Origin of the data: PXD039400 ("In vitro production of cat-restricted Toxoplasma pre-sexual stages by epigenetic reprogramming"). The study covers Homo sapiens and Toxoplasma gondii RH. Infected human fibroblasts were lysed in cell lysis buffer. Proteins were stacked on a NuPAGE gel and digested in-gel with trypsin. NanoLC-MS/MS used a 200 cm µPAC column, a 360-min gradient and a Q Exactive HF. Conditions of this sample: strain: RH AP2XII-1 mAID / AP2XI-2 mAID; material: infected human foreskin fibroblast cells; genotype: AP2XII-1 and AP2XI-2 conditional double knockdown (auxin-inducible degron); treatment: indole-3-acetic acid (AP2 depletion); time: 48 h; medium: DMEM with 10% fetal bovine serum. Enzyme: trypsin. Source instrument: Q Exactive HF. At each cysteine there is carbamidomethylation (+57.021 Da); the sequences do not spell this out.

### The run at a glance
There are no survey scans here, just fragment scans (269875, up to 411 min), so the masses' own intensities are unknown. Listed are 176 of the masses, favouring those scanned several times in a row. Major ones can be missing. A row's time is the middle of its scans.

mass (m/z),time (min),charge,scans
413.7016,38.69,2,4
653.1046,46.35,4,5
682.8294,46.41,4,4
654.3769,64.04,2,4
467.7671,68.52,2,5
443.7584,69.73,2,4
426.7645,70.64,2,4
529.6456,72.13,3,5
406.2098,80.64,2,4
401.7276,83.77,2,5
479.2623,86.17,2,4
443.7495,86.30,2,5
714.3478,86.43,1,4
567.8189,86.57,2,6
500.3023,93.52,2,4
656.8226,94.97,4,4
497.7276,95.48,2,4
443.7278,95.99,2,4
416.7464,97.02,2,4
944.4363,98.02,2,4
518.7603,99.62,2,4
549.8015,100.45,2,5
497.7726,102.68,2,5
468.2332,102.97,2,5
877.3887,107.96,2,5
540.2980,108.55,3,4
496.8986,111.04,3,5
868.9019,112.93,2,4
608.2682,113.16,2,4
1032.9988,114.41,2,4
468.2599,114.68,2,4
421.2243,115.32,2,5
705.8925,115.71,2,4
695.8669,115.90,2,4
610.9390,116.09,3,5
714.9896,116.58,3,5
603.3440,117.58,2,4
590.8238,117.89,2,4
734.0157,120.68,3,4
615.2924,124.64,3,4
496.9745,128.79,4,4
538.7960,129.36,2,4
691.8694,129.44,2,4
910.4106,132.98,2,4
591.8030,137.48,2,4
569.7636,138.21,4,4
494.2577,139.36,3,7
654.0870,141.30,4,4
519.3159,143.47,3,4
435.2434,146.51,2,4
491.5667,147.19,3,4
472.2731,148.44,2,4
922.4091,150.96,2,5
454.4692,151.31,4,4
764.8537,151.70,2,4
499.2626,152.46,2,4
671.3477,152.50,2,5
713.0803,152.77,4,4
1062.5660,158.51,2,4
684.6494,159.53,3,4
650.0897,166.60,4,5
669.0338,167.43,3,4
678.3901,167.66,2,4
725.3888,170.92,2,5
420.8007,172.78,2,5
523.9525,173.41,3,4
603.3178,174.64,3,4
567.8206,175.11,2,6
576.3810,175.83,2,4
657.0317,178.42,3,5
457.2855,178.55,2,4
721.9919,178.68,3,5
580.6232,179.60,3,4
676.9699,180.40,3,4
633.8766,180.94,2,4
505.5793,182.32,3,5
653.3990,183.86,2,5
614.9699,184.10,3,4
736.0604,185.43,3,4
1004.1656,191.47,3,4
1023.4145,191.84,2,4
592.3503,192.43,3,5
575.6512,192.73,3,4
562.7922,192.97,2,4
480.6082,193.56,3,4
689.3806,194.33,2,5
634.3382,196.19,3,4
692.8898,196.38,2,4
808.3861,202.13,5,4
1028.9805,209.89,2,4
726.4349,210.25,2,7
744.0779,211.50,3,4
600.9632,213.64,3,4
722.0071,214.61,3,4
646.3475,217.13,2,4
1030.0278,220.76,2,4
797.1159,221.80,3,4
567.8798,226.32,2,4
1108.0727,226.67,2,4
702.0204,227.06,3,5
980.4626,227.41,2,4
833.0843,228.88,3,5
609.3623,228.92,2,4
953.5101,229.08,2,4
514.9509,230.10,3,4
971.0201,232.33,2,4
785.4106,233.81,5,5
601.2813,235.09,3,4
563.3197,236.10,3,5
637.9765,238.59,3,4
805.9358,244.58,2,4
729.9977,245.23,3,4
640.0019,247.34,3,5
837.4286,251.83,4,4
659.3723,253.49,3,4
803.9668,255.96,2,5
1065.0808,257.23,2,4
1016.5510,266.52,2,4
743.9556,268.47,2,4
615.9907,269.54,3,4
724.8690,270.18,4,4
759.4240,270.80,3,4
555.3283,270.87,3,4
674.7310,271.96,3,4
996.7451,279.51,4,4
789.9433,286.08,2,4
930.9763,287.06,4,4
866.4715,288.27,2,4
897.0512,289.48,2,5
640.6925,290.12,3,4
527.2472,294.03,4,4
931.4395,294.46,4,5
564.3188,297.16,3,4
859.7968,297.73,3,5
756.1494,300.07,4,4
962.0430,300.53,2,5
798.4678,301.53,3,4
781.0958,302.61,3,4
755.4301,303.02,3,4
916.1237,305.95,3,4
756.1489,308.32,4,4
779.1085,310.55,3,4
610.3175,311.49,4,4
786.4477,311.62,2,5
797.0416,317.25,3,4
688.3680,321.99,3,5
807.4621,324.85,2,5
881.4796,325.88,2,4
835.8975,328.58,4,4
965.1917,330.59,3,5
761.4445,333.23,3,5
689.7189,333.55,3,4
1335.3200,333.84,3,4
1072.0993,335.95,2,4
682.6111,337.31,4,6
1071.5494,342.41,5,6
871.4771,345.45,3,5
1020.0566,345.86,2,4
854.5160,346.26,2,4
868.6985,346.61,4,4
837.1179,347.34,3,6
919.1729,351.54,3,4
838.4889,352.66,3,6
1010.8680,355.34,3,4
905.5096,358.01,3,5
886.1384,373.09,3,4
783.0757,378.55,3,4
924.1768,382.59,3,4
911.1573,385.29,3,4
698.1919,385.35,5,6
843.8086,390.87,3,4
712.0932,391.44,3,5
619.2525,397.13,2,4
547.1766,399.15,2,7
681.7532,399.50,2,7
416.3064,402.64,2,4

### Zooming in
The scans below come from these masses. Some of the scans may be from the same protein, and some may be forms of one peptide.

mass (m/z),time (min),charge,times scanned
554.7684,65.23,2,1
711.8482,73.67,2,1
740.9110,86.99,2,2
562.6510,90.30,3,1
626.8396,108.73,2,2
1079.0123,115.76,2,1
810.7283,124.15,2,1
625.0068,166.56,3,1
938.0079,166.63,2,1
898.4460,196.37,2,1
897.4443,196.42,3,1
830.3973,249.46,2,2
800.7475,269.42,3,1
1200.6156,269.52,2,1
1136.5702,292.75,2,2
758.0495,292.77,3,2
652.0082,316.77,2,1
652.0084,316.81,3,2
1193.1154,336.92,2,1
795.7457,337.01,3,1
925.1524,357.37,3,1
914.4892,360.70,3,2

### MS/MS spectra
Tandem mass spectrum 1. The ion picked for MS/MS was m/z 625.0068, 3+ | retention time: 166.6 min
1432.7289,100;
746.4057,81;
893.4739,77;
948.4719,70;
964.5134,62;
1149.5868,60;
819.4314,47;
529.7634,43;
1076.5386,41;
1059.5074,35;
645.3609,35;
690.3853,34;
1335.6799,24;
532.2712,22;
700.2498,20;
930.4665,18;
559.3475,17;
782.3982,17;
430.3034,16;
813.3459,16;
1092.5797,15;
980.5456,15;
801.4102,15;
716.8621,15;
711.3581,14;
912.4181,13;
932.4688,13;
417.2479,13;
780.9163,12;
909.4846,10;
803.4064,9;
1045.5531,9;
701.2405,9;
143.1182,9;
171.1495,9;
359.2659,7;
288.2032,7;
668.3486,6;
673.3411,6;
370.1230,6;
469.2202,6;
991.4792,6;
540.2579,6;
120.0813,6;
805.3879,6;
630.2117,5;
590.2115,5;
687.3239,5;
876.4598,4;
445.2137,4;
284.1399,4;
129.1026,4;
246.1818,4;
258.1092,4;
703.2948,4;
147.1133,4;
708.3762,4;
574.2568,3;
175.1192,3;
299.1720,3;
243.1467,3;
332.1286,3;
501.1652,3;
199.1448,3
Possible peptides:
  VVNKPWGQAFTLDEIR: 99%
Annotated peaks: 175.1192 = y1, 288.2032 = y2, 417.2479 = y3, 532.2712 = y4, 645.3609 = y5, 746.4057 = y6, 893.4739 = y7, 964.5134 = y8, 1092.5797 = y9, 1149.5868 = y10, 1335.6799 = y11, 668.3486 = y11^2+, 1432.7289 = y12, 716.8621 = y12^2+, 780.9163 = y13^2+, 199.1448 = b2, 909.4846 = b8, 980.5456 = b9, 876.4598 = y7-17, 171.1495 = a2, 243.1467 = internal NK, 284.1399 = internal PW, 469.2202 = internal PWGQ, 540.2579 = internal PWGQA, 687.3239 = internal PWGQAF, 120.0813 = Imm-F

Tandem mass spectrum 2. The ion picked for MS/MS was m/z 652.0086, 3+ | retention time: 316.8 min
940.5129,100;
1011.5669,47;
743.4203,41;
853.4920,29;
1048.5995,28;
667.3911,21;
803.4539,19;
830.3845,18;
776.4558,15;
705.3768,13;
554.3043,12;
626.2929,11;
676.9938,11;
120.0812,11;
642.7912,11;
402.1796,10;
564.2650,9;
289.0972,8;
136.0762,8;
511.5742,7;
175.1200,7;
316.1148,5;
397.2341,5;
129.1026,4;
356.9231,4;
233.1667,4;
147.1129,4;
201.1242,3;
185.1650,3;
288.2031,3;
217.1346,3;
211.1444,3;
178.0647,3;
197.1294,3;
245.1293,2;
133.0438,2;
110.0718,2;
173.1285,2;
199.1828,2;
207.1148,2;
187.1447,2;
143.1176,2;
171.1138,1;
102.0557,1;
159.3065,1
Possible peptides:
  CQLLAEDLASSVLEHIR: 99%
Annotated peaks: 175.1200 = y1, 288.2031 = y2, 554.3043 = y4, 667.3911 = y5, 853.4920 = y7, 940.5129 = y8, 1011.5669 = y9, 289.0972 = b2, 402.1796 = b3, 830.3845 = b7, 133.0438 = a1, 316.1148 = internal AED, 102.0557 = Imm-E, 110.0718 = Imm-H

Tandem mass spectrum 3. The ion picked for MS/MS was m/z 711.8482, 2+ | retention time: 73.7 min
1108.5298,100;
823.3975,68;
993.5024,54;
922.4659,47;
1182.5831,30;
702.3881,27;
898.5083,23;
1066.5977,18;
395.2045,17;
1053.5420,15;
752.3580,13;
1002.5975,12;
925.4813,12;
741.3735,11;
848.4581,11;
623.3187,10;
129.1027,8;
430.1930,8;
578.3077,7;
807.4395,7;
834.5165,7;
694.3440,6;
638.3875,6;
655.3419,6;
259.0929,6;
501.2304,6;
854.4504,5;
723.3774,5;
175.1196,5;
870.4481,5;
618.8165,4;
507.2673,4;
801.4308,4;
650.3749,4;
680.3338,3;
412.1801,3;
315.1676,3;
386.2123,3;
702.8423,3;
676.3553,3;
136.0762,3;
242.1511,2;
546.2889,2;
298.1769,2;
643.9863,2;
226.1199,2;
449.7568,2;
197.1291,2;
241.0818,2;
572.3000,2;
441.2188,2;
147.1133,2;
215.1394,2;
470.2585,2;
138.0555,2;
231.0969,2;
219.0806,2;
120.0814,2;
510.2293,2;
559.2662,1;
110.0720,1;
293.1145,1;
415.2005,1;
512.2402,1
Possible peptides:
  DAKDAVAELDGYR: 99%
Annotated peaks: 175.1196 = y1, 395.2045 = y3, 510.2293 = y4, 623.3187 = y5, 752.3580 = y6, 823.3975 = y7, 922.4659 = y8, 993.5024 = y9, 1108.5298 = y10, 618.8165 = y11^2+, 315.1676 = b3, 430.1930 = b4, 501.2304 = b5, 412.1801 = b4-18, 702.8423 = precursor-18^2+, 242.1511 = internal AVA, 136.0762 = Imm-Y

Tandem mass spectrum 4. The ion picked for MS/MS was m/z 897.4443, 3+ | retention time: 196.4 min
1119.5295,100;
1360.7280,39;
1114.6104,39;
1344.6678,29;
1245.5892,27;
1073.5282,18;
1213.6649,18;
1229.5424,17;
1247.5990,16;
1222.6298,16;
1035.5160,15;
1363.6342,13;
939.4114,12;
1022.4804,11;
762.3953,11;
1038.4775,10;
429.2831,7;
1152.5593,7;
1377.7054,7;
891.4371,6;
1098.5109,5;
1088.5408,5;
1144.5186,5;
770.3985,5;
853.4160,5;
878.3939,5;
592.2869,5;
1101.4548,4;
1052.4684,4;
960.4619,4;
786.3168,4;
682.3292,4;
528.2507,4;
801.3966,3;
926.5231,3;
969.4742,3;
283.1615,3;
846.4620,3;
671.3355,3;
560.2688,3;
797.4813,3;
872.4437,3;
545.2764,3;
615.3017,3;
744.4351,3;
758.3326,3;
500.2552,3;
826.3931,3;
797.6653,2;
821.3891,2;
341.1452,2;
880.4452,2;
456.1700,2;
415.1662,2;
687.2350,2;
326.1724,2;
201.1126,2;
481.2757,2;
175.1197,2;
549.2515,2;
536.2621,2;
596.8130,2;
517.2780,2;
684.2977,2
Possible peptides:
  VFGMVHVETSTGVVQPMEGIGSLCR: 90%
Annotated peaks: 175.1197 = y1, 592.2869 = y5, 762.3953 = y7, 891.4371 = y8, 1022.4804 = y9, 1119.5295 = y10, 560.2688 = y10^2+, 1247.5990 = y11, 671.3355 = b6, 770.3985 = b7, 1245.5892 = b12, 1344.6678 = b13, 615.3017 = y11-18^2+, 415.1662 = internal PMEG, 528.2507 = internal PMEGI

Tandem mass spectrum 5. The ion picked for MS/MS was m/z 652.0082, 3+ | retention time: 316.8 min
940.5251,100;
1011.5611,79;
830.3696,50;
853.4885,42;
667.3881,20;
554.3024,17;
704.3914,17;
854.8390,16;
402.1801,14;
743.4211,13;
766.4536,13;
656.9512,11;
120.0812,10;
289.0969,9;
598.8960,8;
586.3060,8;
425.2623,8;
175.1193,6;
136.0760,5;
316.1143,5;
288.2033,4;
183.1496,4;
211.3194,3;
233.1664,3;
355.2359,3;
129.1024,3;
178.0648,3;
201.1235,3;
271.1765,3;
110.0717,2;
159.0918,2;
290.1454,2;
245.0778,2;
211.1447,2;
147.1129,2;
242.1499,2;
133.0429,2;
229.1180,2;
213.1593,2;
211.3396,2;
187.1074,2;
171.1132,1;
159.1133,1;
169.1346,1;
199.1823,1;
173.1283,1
Same precursor as scan 2 and at about the same time. The peaks in common include scan 2's b7, y1, y2, y4, y5, y7, y8 and y9.
Possible peptides:
  CQLLAEDLASSVLEHIR: 99%
Annotated peaks: 175.1193 = y1, 288.2033 = y2, 425.2623 = y3, 554.3024 = y4, 667.3881 = y5, 766.4536 = y6, 853.4885 = y7, 940.5251 = y8, 1011.5611 = y9, 289.0969 = b2, 402.1801 = b3, 586.3060 = b5, 830.3696 = b7, 271.1765 = y2-17, 133.0429 = a1, 159.1133 = internal SV-28, 187.1074 = internal SV, 201.1235 = internal DL-28, 213.1593 = internal VL, 229.1180 = internal DL, 242.1499 = internal QL, 245.0778 = internal ED, 316.1143 = internal AED, 355.2359 = internal QLL, 110.0717 = Imm-H

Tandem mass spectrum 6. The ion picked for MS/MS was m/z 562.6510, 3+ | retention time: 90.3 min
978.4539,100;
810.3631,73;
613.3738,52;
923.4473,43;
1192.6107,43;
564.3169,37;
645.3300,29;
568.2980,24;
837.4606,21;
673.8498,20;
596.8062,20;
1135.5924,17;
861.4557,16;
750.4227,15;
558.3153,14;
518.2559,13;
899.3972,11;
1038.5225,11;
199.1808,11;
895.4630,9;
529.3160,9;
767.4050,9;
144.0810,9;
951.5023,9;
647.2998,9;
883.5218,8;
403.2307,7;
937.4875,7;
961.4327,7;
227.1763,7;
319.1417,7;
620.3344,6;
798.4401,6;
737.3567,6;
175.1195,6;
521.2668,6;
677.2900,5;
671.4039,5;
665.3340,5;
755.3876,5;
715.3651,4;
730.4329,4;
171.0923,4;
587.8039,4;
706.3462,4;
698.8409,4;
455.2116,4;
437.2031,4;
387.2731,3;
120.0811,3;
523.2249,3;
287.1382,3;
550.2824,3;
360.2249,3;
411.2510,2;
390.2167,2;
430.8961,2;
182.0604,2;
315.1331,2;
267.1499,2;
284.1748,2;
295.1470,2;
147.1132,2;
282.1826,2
Possible peptides:
  LLLGPGPSNSHPEVLR: 99%
Annotated peaks: 175.1195 = y1, 387.2731 = y3, 613.3738 = y5, 750.4227 = y6, 837.4606 = y7, 951.5023 = y8, 1038.5225 = y9, 1135.5924 = y10, 568.2980 = y10^2+, 1192.6107 = y11, 596.8062 = y11^2+, 645.3300 = y12^2+, 673.8498 = y13^2+, 227.1763 = b2, 587.8039 = y11-18^2+, 665.3340 = y13-17^2+, 199.1808 = a2, 523.2249 = internal PSNSH

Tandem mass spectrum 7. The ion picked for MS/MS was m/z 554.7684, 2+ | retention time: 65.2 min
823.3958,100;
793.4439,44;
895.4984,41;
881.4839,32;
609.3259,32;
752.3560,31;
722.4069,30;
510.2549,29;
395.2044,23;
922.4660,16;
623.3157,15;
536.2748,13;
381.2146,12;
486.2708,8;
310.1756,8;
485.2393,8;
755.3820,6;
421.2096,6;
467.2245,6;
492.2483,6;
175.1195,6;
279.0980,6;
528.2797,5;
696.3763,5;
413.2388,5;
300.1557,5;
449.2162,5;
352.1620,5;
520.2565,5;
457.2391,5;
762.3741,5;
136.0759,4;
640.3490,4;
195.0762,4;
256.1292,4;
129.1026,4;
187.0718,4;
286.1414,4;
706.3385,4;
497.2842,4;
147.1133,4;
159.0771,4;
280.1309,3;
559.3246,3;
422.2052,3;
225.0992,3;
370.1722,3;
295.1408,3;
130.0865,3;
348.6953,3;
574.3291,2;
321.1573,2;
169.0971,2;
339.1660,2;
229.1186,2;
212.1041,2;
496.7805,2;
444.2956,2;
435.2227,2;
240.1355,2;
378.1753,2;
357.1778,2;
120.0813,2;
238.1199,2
Compared with scan 3, this peptide measures about 314.16 Da lighter. Shared peaks include scan 3's y1, y3, y5, y6, y7 and y8. Moved by the same mass: that scan's b5 to 187.0718 (b2 here).
Possible peptides:
  DAVAELDGYR: 99%
Annotated peaks: 175.1195 = y1, 395.2044 = y3, 623.3157 = y5, 752.3560 = y6, 823.3958 = y7, 922.4660 = y8, 187.0718 = b2, 286.1414 = b3, 357.1778 = b4, 321.1573 = y2-17, 378.1753 = y3-17, 339.1660 = b4-18, 159.0771 = a2, 300.1557 = internal VAE, 413.2388 = internal VAEL, 136.0759 = Imm-Y
Probable second peptide in the scan: NPTALVEAYK [z=2] - 147.1133 = y1, 212.1041 = b2, 310.1756 = y2, 381.2146 = y3, 510.2549 = y4, 609.3259 = y5, 722.4069 = y6, 793.4439 = y7

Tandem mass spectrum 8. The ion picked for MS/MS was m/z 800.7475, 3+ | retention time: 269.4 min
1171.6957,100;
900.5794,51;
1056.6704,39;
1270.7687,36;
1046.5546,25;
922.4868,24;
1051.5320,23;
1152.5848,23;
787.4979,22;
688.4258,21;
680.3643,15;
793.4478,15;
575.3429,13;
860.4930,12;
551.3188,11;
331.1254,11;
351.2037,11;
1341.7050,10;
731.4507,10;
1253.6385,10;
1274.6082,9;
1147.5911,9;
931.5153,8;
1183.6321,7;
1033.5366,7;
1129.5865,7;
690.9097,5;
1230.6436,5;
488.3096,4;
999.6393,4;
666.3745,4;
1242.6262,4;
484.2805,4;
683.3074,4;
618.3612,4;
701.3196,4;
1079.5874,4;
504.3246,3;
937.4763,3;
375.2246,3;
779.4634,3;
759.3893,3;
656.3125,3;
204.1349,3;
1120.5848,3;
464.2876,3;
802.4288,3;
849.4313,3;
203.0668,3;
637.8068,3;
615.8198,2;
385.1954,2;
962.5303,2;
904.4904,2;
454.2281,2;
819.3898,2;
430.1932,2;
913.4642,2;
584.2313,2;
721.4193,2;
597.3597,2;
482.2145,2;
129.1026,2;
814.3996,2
Possible peptides:
  KVYIGGIEADTTTEELESIFGK: 99%
Annotated peaks: 204.1349 = y2, 351.2037 = y3, 464.2876 = y4, 551.3188 = y5, 680.3643 = y6, 793.4478 = y7, 922.4868 = y8, 1051.5320 = y9, 1152.5848 = y10, 1253.6385 = y11, 504.3246 = b4, 618.3612 = b6, 731.4507 = b7, 860.4930 = b8, 931.5153 = b9, 1046.5546 = b10, 1147.5911 = b11, 129.1026 = y1-18, 904.4904 = y8-18, 1033.5366 = y9-18, 1129.5865 = b11-18, 1230.6436 = b12-18, 615.8198 = b12-18^2+

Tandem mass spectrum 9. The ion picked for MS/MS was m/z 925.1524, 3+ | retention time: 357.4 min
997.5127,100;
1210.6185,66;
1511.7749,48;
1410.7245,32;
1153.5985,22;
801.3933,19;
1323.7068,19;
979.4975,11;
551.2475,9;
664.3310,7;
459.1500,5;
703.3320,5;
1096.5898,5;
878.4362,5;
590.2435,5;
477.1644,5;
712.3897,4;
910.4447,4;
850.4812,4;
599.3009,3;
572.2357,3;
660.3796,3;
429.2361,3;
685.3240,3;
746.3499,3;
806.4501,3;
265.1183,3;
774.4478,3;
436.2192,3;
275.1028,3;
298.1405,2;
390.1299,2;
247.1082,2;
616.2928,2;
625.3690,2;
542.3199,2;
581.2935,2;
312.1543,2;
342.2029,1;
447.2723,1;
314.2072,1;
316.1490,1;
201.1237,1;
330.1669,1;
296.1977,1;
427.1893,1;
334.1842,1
Possible peptides:
  EYDSLLLLDTVTSLGGVPVHIDAW[+31.9898]K: 40%
Annotated peaks: 436.2192 = y3, 551.2475 = y4, 664.3310 = y5, 801.3933 = y6, 997.5127 = y8, 1096.5898 = y9, 1153.5985 = y10, 1210.6185 = y11, 1323.7068 = y12, 1410.7245 = y13, 1511.7749 = y14, 979.4975 = y8-18, 275.1028 = b2-18, 390.1299 = b3-18, 477.1644 = b4-18, 590.2435 = b5-18, 703.3320 = b6-18, 265.1183 = a2, 201.1237 = internal SL, 296.1977 = internal VPV, 298.1405 = internal DSL-18, 312.1543 = internal LDT-18, 314.2072 = internal SLL, 316.1490 = internal DSL, 330.1669 = internal LDT, 342.2029 = internal LLD, 429.2361 = internal DSLL, 447.2723 = internal PVHI

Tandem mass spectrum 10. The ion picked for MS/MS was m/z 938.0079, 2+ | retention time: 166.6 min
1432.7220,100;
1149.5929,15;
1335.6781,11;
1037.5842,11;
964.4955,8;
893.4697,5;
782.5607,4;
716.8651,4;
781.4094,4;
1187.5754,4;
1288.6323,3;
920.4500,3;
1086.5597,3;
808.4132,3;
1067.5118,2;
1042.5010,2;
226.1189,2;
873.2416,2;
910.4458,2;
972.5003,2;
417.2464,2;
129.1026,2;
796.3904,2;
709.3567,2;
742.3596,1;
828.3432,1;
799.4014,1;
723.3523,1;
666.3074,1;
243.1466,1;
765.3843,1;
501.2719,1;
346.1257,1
Possible peptides:
  VVNKPWGQAFTLDEIR with an M+2 precursor: 90%
Annotated peaks: 417.2464 = y3, 893.4697 = y7, 1149.5929 = y10, 1335.6781 = y11, 1432.7220 = y12, 716.8651 = y12^2+, 243.1466 = internal NK

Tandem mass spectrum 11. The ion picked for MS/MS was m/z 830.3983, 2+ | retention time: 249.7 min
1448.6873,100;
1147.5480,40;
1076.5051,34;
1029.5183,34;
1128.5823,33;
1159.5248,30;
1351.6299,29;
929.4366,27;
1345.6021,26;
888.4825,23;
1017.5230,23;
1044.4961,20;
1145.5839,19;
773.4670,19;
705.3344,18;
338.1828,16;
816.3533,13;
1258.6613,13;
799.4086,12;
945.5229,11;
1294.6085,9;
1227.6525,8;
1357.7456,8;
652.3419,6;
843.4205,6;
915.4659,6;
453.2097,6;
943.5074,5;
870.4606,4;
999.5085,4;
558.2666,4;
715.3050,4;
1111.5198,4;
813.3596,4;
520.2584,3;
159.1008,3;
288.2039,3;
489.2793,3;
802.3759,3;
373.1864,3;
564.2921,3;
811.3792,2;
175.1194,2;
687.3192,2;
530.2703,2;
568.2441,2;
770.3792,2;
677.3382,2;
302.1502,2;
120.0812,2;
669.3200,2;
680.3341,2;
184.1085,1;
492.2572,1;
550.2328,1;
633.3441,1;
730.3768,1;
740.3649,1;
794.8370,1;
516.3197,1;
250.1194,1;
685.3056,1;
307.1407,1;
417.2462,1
Possible peptides:
  NPPGFAFLTFDDYR: 99%
Annotated peaks: 175.1194 = y1, 338.1828 = y2, 453.2097 = y3, 715.3050 = y5, 816.3533 = y6, 929.4366 = y7, 1076.5051 = y8, 1147.5480 = y9, 1294.6085 = y10, 1351.6299 = y11, 1448.6873 = y12, 184.1085 = a2, 302.1502 = internal PGF, 373.1864 = internal PGFA, 520.2584 = internal PGFAF, 633.3441 = internal PGFAFL, 120.0812 = Imm-F

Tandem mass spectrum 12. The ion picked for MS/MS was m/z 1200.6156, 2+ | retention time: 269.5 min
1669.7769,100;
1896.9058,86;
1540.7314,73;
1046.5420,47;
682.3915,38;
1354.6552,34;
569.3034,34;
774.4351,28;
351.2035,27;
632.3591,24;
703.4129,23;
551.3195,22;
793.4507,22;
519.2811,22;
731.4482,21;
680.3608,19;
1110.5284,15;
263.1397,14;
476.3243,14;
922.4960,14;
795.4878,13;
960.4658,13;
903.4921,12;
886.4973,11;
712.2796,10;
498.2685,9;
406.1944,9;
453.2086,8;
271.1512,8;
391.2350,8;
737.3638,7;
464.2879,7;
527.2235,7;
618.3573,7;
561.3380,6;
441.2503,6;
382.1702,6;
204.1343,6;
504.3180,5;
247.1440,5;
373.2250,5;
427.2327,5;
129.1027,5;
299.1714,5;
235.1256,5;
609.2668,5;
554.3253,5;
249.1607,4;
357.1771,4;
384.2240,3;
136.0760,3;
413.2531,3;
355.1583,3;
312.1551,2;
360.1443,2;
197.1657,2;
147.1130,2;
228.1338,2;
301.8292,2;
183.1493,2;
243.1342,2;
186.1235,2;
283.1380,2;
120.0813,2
Same neutral mass as scan 8, at another charge and at about the same time. The peaks in common include that scan's b10, y2, y3, y4, y5, y6, y7 and y8.
Possible peptides:
  KVYIGGIEADTTTEELESIFGK: 99%
Annotated peaks: 147.1130 = y1, 204.1343 = y2, 351.2035 = y3, 464.2879 = y4, 551.3195 = y5, 680.3608 = y6, 793.4507 = y7, 922.4960 = y8, 1354.6552 = y12, 1540.7314 = y14, 1669.7769 = y15, 1896.9058 = y18, 391.2350 = b3, 504.3180 = b4, 561.3380 = b5, 618.3573 = b6, 731.4482 = b7, 1046.5420 = b10, 129.1027 = y1-18, 186.1235 = y2-18, 373.2250 = b3-18, 960.4658 = b18-17^2+, 476.3243 = a4, 228.1338 = internal IGG, 243.1342 = internal IE, 263.1397 = internal VY, 357.1771 = internal GGIE, 120.0813 = Imm-F, 136.0760 = Imm-Y

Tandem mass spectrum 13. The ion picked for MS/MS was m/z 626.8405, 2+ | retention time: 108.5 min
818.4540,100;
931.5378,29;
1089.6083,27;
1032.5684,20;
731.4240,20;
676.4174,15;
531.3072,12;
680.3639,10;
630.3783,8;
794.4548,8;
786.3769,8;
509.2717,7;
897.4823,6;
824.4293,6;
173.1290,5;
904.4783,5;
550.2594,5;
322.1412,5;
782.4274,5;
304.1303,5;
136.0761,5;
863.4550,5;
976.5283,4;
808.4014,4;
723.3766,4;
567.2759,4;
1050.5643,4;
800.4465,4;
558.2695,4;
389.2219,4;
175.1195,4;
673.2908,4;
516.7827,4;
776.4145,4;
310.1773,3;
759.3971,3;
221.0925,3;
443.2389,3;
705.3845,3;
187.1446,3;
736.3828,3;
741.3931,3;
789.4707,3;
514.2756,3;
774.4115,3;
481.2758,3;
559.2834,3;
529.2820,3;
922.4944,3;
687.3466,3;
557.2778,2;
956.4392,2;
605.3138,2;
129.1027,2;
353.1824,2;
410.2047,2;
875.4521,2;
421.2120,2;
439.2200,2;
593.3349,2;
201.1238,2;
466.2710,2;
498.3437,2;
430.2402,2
Possible peptides:
  YGTISTVWVAR: 99%
Annotated peaks: 175.1195 = y1, 531.3072 = y4, 630.3783 = y5, 731.4240 = y6, 818.4540 = y7, 931.5378 = y8, 466.2710 = y8^2+, 1089.6083 = y10, 221.0925 = b2, 322.1412 = b3, 514.2756 = y4-17, 800.4465 = y7-18, 304.1303 = b3-18, 173.1290 = internal IS-28, 201.1238 = internal IS, 136.0761 = Imm-Y

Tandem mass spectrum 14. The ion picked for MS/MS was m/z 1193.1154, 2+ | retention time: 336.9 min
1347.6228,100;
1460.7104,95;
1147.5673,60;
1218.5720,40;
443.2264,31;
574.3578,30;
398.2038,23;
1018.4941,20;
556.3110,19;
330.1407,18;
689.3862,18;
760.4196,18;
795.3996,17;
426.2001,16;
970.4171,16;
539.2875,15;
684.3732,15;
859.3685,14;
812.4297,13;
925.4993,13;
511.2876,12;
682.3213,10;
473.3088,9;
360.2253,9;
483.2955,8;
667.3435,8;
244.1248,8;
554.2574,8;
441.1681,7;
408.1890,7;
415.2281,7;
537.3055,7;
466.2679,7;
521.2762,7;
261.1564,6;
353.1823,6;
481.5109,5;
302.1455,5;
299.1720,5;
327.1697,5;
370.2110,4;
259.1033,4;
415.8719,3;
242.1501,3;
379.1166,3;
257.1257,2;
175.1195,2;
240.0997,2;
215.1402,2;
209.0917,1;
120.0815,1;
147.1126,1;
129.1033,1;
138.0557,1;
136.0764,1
Possible peptides:
  GSNALIQQLLEAEEEADTIVNK: 99%
Annotated peaks: 147.1126 = y1, 261.1564 = y2, 360.2253 = y3, 473.3088 = y4, 574.3578 = y5, 689.3862 = y6, 760.4196 = y7, 1018.4941 = y9, 1147.5673 = y10, 1218.5720 = y11, 1347.6228 = y12, 1460.7104 = y13, 259.1033 = b3, 330.1407 = b4, 443.2264 = b5, 556.3110 = b6, 684.3732 = b7, 812.4297 = b8, 925.4993 = b9, 129.1033 = y1-18, 244.1248 = y2-17, 426.2001 = b5-17, 539.2875 = b6-17, 667.3435 = b7-17, 795.3996 = b8-17, 302.1455 = a4, 415.2281 = a5, 215.1402 = internal TI, 242.1501 = internal IQ, 257.1257 = internal QQ, 299.1720 = internal NAL, 370.2110 = internal IQQ, 483.2955 = internal LIQQ

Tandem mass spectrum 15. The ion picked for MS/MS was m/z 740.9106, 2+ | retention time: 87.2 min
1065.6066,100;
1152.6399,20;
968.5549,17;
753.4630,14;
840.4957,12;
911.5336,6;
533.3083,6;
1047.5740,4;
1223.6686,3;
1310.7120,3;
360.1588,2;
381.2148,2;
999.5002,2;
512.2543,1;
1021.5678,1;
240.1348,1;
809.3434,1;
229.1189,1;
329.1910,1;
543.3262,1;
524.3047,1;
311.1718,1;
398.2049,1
Possible peptides:
  GLSASPGASPITIGPR: 99%
Annotated peaks: 329.1910 = y3, 543.3262 = y5, 753.4630 = y7, 840.4957 = y8, 911.5336 = y9, 968.5549 = y10, 1065.6066 = y11, 533.3083 = y11^2+, 1223.6686 = y13, 1310.7120 = y14, 524.3047 = y11-18^2+, 240.1348 = b3-18, 311.1718 = b4-18, 398.2049 = b5-18

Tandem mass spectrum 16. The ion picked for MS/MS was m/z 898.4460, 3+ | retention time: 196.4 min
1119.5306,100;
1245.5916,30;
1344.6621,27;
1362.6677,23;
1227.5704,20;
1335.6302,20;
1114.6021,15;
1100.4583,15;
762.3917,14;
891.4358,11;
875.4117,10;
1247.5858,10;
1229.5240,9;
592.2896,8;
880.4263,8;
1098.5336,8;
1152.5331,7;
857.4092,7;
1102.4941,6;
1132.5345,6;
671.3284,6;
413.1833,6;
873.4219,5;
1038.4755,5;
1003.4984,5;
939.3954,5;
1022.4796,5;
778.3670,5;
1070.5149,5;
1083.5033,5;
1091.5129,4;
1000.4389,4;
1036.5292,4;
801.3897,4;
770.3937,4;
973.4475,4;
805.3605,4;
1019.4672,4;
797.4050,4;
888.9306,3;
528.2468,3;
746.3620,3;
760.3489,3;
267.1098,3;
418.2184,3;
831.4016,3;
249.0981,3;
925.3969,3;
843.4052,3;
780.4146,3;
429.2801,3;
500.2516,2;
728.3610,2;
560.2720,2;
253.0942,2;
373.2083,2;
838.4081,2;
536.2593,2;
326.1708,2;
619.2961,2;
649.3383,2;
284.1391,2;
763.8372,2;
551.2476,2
Possible peptides:
  VFGMVHVETSTGVVQPMEGIGSLCR with an M+3 precursor: 90%
Annotated peaks: 592.2896 = y5, 762.3917 = y7, 891.4358 = y8, 1022.4796 = y9, 1119.5306 = y10, 560.2720 = y10^2+, 1247.5858 = y11, 671.3284 = b6, 770.3937 = b7, 1245.5916 = b12, 1344.6621 = b13, 873.4219 = y8-18, 1102.4941 = y10-17, 1070.5149 = y20-17^2+, 1227.5704 = b12-18, 528.2468 = internal PMEGI

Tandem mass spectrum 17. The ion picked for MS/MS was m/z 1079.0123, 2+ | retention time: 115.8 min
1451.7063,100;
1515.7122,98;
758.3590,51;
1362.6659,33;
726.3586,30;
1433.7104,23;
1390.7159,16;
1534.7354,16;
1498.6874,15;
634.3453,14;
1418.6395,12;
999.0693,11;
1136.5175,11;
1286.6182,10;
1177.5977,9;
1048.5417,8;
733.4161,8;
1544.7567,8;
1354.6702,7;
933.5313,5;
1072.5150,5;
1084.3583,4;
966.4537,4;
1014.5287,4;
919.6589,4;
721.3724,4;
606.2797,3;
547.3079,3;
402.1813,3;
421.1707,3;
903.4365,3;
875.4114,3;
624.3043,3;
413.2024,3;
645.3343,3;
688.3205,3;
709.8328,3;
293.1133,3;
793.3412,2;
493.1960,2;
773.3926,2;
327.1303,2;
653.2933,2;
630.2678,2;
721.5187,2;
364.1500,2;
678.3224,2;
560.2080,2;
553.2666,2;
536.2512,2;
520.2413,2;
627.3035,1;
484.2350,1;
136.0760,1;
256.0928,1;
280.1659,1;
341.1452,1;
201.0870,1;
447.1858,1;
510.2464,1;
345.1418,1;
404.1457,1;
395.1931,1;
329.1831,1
Possible peptides:
  AEYEQTAGQEDSLVSSLEAK with an M+2 precursor: 99%
Annotated peaks: 547.3079 = y5, 634.3453 = y6, 733.4161 = y7, 933.5313 = y9, 1048.5417 = y10, 1177.5977 = y11, 1362.6659 = y13, 1433.7104 = y14, 1534.7354 = y15, 201.0870 = b2, 364.1500 = b3, 493.1960 = b4, 793.3412 = b7, 329.1831 = y3-18, 421.1707 = internal YEQ, 136.0760 = Imm-Y

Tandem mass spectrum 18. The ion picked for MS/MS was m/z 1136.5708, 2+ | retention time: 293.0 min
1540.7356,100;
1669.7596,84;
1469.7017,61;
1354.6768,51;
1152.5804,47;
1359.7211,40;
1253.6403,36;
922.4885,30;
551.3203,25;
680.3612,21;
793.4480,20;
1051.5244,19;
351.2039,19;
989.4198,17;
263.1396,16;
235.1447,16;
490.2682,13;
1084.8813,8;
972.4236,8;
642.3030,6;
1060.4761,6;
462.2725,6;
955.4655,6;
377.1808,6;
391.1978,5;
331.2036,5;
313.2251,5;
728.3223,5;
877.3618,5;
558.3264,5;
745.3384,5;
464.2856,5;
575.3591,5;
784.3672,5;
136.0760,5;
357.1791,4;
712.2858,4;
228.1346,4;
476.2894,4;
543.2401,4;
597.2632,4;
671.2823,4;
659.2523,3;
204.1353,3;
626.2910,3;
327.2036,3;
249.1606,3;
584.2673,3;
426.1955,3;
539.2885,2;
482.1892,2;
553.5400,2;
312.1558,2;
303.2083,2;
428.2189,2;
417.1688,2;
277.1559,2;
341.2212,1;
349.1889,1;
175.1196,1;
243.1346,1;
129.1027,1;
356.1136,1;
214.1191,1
Compared with scan 12, this peptide measures about 128.09 Da lighter. Recurring here: that scan's y3, y4, y5, y6, y7, y8, y12 and y14. Moved by the same mass: that scan's b3 to 263.1396 (b2 here), b6 to 490.2682 (b5 here).
Possible peptides:
  VYIGGIEADTTTEELESIFGK: 99%
Annotated peaks: 204.1353 = y2, 351.2039 = y3, 464.2856 = y4, 551.3203 = y5, 680.3612 = y6, 793.4480 = y7, 922.4885 = y8, 1051.5244 = y9, 1152.5804 = y10, 1253.6403 = y11, 1354.6768 = y12, 1469.7017 = y13, 1540.7356 = y14, 263.1396 = b2, 490.2682 = b5, 129.1027 = y1-18, 235.1447 = a2, 462.2725 = a5, 228.1346 = internal IGG, 243.1346 = internal IE, 249.1606 = internal YI-28, 277.1559 = internal YI, 341.2212 = internal IGGI, 357.1791 = internal GGIE, 391.1978 = internal YIGG, 136.0760 = Imm-Y

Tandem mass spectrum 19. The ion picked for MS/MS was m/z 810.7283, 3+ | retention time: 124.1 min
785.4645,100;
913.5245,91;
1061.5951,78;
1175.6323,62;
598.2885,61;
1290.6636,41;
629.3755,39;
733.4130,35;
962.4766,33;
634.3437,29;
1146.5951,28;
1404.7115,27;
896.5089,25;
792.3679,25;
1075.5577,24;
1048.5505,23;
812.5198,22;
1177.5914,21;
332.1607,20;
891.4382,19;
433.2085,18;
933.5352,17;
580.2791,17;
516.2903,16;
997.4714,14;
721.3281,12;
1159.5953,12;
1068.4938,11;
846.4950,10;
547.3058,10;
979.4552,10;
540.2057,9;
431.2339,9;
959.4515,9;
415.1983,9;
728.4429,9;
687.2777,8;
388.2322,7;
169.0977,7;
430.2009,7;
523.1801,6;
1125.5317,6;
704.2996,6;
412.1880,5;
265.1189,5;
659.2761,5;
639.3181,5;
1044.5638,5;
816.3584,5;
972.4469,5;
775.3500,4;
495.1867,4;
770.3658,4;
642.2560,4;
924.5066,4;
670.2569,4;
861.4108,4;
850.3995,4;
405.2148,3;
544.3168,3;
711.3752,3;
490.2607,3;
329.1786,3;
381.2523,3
Possible peptides:
  FKAEYEQTAGQEDSLVSSLEAK: 99%
Annotated peaks: 547.3058 = y5, 634.3437 = y6, 733.4130 = y7, 846.4950 = y8, 933.5352 = y9, 1048.5505 = y10, 1177.5914 = y11, 639.3181 = b5, 997.4714 = b8, 1068.4938 = b9, 1125.5317 = b10, 329.1786 = y3-18, 1159.5953 = y11-18, 979.4552 = b8-18
Probable second peptide in the scan: YGAALALAVACAGTGQK [z=2] - 490.2607 = y5, 721.3281 = y7, 792.3679 = y8, 891.4382 = y9, 962.4766 = y10, 1075.5577 = y11, 1146.5951 = y12, 1290.6636 = b14

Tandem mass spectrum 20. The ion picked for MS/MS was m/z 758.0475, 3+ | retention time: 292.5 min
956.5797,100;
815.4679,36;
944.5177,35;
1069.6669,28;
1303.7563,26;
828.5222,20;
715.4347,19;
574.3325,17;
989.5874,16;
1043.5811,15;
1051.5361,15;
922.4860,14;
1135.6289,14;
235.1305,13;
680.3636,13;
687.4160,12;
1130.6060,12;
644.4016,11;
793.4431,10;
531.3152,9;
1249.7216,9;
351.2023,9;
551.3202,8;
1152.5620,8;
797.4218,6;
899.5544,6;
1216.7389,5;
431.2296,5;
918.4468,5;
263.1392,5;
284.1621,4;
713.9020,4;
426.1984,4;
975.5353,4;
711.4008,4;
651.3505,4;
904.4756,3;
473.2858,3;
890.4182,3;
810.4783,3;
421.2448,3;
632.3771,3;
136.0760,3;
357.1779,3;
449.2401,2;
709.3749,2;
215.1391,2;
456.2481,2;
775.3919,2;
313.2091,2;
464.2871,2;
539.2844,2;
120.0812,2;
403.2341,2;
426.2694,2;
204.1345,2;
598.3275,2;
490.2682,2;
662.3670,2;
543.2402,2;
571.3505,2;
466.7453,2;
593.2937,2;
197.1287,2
Same neutral mass as scan 18, at another charge and at about the same time. The peaks in common include scan 18's y3, y4, y5, y6, y7, y8, y9 and y10.
Possible peptides:
  VYIGGIEADTTTEELESIFGK: 99%
Annotated peaks: 204.1345 = y2, 351.2023 = y3, 464.2871 = y4, 551.3202 = y5, 680.3636 = y6, 793.4431 = y7, 922.4860 = y8, 1051.5361 = y9, 1152.5620 = y10, 263.1392 = b2, 490.2682 = b5, 918.4468 = b9, 904.4756 = y8-18, 120.0812 = Imm-F, 136.0760 = Imm-Y

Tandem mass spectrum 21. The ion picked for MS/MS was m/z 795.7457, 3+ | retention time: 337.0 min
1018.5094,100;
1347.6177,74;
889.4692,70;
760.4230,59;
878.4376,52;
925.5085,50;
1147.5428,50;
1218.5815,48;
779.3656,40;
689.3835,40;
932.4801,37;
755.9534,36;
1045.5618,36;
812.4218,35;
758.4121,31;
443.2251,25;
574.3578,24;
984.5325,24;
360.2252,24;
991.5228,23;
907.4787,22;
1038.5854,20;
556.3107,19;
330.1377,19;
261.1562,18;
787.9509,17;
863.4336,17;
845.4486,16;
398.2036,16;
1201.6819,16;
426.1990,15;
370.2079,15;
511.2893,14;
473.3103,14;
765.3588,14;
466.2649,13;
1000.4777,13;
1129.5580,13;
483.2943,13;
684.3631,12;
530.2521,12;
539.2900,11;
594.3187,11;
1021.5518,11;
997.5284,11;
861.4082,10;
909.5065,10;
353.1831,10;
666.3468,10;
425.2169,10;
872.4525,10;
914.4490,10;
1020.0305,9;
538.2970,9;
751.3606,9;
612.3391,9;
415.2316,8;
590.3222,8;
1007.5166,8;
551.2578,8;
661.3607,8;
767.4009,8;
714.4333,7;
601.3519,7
Same neutral mass as scan 14, at another charge and at about the same time. Recurring here: scan 14's y4, y5, y6, y7, y9, y10, y11 and y12.
Possible peptides:
  GSNALIQQLLEAEEEADTIVNK: 99%
Annotated peaks: 261.1562 = y2, 360.2252 = y3, 473.3103 = y4, 574.3578 = y5, 689.3835 = y6, 760.4230 = y7, 889.4692 = y8, 1018.5094 = y9, 1147.5428 = y10, 1218.5815 = y11, 1347.6177 = y12, 330.1377 = b4, 443.2251 = b5, 556.3107 = b6, 684.3631 = b7, 812.4218 = b8, 925.5085 = b9, 1038.5854 = b10, 872.4525 = y8-17, 1000.4777 = y9-18, 1129.5580 = y10-18, 1020.0305 = y18-17^2+, 425.2169 = b5-18, 426.1990 = b5-17, 538.2970 = b6-18, 539.2900 = b6-17, 666.3468 = b7-18, 1021.5518 = b10-17, 415.2316 = a5, 370.2079 = internal IQQ, 483.2943 = internal LIQQ

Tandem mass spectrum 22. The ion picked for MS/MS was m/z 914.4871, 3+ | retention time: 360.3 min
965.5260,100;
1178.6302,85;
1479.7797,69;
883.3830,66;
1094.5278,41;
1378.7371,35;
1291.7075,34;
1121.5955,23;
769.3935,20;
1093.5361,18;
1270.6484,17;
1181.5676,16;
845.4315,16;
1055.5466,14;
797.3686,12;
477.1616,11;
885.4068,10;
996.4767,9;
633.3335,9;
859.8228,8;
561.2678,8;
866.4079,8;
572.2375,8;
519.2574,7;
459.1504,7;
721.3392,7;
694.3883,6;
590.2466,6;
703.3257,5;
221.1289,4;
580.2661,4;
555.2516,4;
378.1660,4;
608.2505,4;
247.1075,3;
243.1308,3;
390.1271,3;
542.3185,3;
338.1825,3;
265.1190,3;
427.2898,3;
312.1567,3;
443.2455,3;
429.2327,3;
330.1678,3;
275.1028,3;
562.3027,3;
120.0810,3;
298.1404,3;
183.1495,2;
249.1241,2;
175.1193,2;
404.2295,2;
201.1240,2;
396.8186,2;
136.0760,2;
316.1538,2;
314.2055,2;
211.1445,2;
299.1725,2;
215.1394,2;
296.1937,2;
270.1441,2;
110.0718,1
Possible peptides:
  EYDSLLLLDTVTSLGGVPVHIDAWK: 99%
Annotated peaks: 404.2295 = y3, 519.2574 = y4, 769.3935 = y6, 965.5260 = y8, 1121.5955 = y10, 1178.6302 = y11, 1291.7075 = y12, 1378.7371 = y13, 1479.7797 = y14, 608.2505 = b5, 721.3392 = b6, 1055.5466 = b20^2+, 275.1028 = b2-18, 390.1271 = b3-18, 477.1616 = b4-18, 590.2466 = b5-18, 703.3257 = b6-18, 265.1190 = a2, 201.1240 = internal SL, 296.1937 = internal VPV, 314.2055 = internal SLL, 427.2898 = internal SLLL, 429.2327 = internal DSLL, 443.2455 = internal LLDT, 633.3335 = internal PVHIDA, 110.0718 = Imm-H, 136.0760 = Imm-Y

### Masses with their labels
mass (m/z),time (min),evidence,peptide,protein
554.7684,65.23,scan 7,DAVAELDGYR,RNA recognition motif-containing protein (A0A125YXD4)
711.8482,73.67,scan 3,DAKDAVAELDGYR,RNA recognition motif-containing protein (A0A125YXD4)
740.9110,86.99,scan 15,GLSASPGASPITIGPR,alanine--glyoxylate transaminase (A0A125YP20)
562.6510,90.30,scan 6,LLLGPGPSNSHPEVLR,alanine--glyoxylate transaminase (A0A125YP20)
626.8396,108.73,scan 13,YGTISTVWVAR,RNA recognition motif-containing protein (A0A125YXD4)
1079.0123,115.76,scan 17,AEYEQTAGQEDSLVSSLEAK with an M+2 precursor,V-type proton ATPase subunit G (B9PPX9)
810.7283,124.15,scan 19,FKAEYEQTAGQEDSLVSSLEAK,V-type proton ATPase subunit G (B9PPX9)
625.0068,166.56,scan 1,VVNKPWGQAFTLDEIR,alanine--glyoxylate transaminase (A0A125YP20)
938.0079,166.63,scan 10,VVNKPWGQAFTLDEIR with an M+2 precursor,alanine--glyoxylate transaminase (A0A125YP20)
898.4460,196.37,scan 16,VFGMVHVETSTGVVQPMEGIGSLCR with an M+3 precursor,alanine--glyoxylate transaminase (A0A125YP20)
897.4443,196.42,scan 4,VFGMVHVETSTGVVQPMEGIGSLCR,alanine--glyoxylate transaminase (A0A125YP20)
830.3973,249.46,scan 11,NPPGFAFLTFDDYR,RNA recognition motif-containing protein (A0A125YXD4)
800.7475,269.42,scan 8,KVYIGGIEADTTTEELESIFGK,RNA recognition motif-containing protein (A0A125YXD4)
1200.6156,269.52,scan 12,KVYIGGIEADTTTEELESIFGK,RNA recognition motif-containing protein (A0A125YXD4)
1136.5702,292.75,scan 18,VYIGGIEADTTTEELESIFGK,RNA recognition motif-containing protein (A0A125YXD4)
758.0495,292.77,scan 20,VYIGGIEADTTTEELESIFGK,RNA recognition motif-containing protein (A0A125YXD4)
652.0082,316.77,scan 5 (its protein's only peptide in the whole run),CQLLAEDLASSVLEHIR,Sma protein (A0A125YIC3) (rests on one peptide)
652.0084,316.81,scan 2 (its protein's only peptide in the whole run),CQLLAEDLASSVLEHIR,Sma protein (A0A125YIC3) (rests on one peptide)
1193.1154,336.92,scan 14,GSNALIQQLLEAEEEADTIVNK,V-type proton ATPase subunit G (B9PPX9)
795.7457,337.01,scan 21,GSNALIQQLLEAEEEADTIVNK,V-type proton ATPase subunit G (B9PPX9)
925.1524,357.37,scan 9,EYDSLLLLDTVTSLGGVPVHIDAW[+31.9898]K (only a guess),"alanine--glyoxylate transaminase (A0A125YP20), if the peptide is right"
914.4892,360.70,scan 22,EYDSLLLLDTVTSLGGVPVHIDAWK,alanine--glyoxylate transaminase (A0A125YP20)

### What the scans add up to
- Scans 1, 4, 6, 10, 15, 16 and 22: 5 peptides of alanine--glyoxylate transaminase (TGVEG_239530, A0A125YP20, Toxoplasma gondii). These scans cover residues 24-39, 125-140, 150-199 and 210-225 of its 517 residues. Scan 9 may belong here too.
- Scans 3, 7, 8, 11, 12, 13, 18 and 20: 6 peptides of RNA recognition motif-containing protein (TGVEG_211420, A0A125YXD4, Toxoplasma gondii). These scans cover residues 13-72 of its 189 residues.
- Scans 14, 17, 19 and 21: 3 peptides of V-type proton ATPase subunit G (BN1205_005430, B9PPX9, Toxoplasma gondii). These scans cover residues 6-27 and 58-79 of its 131 residues.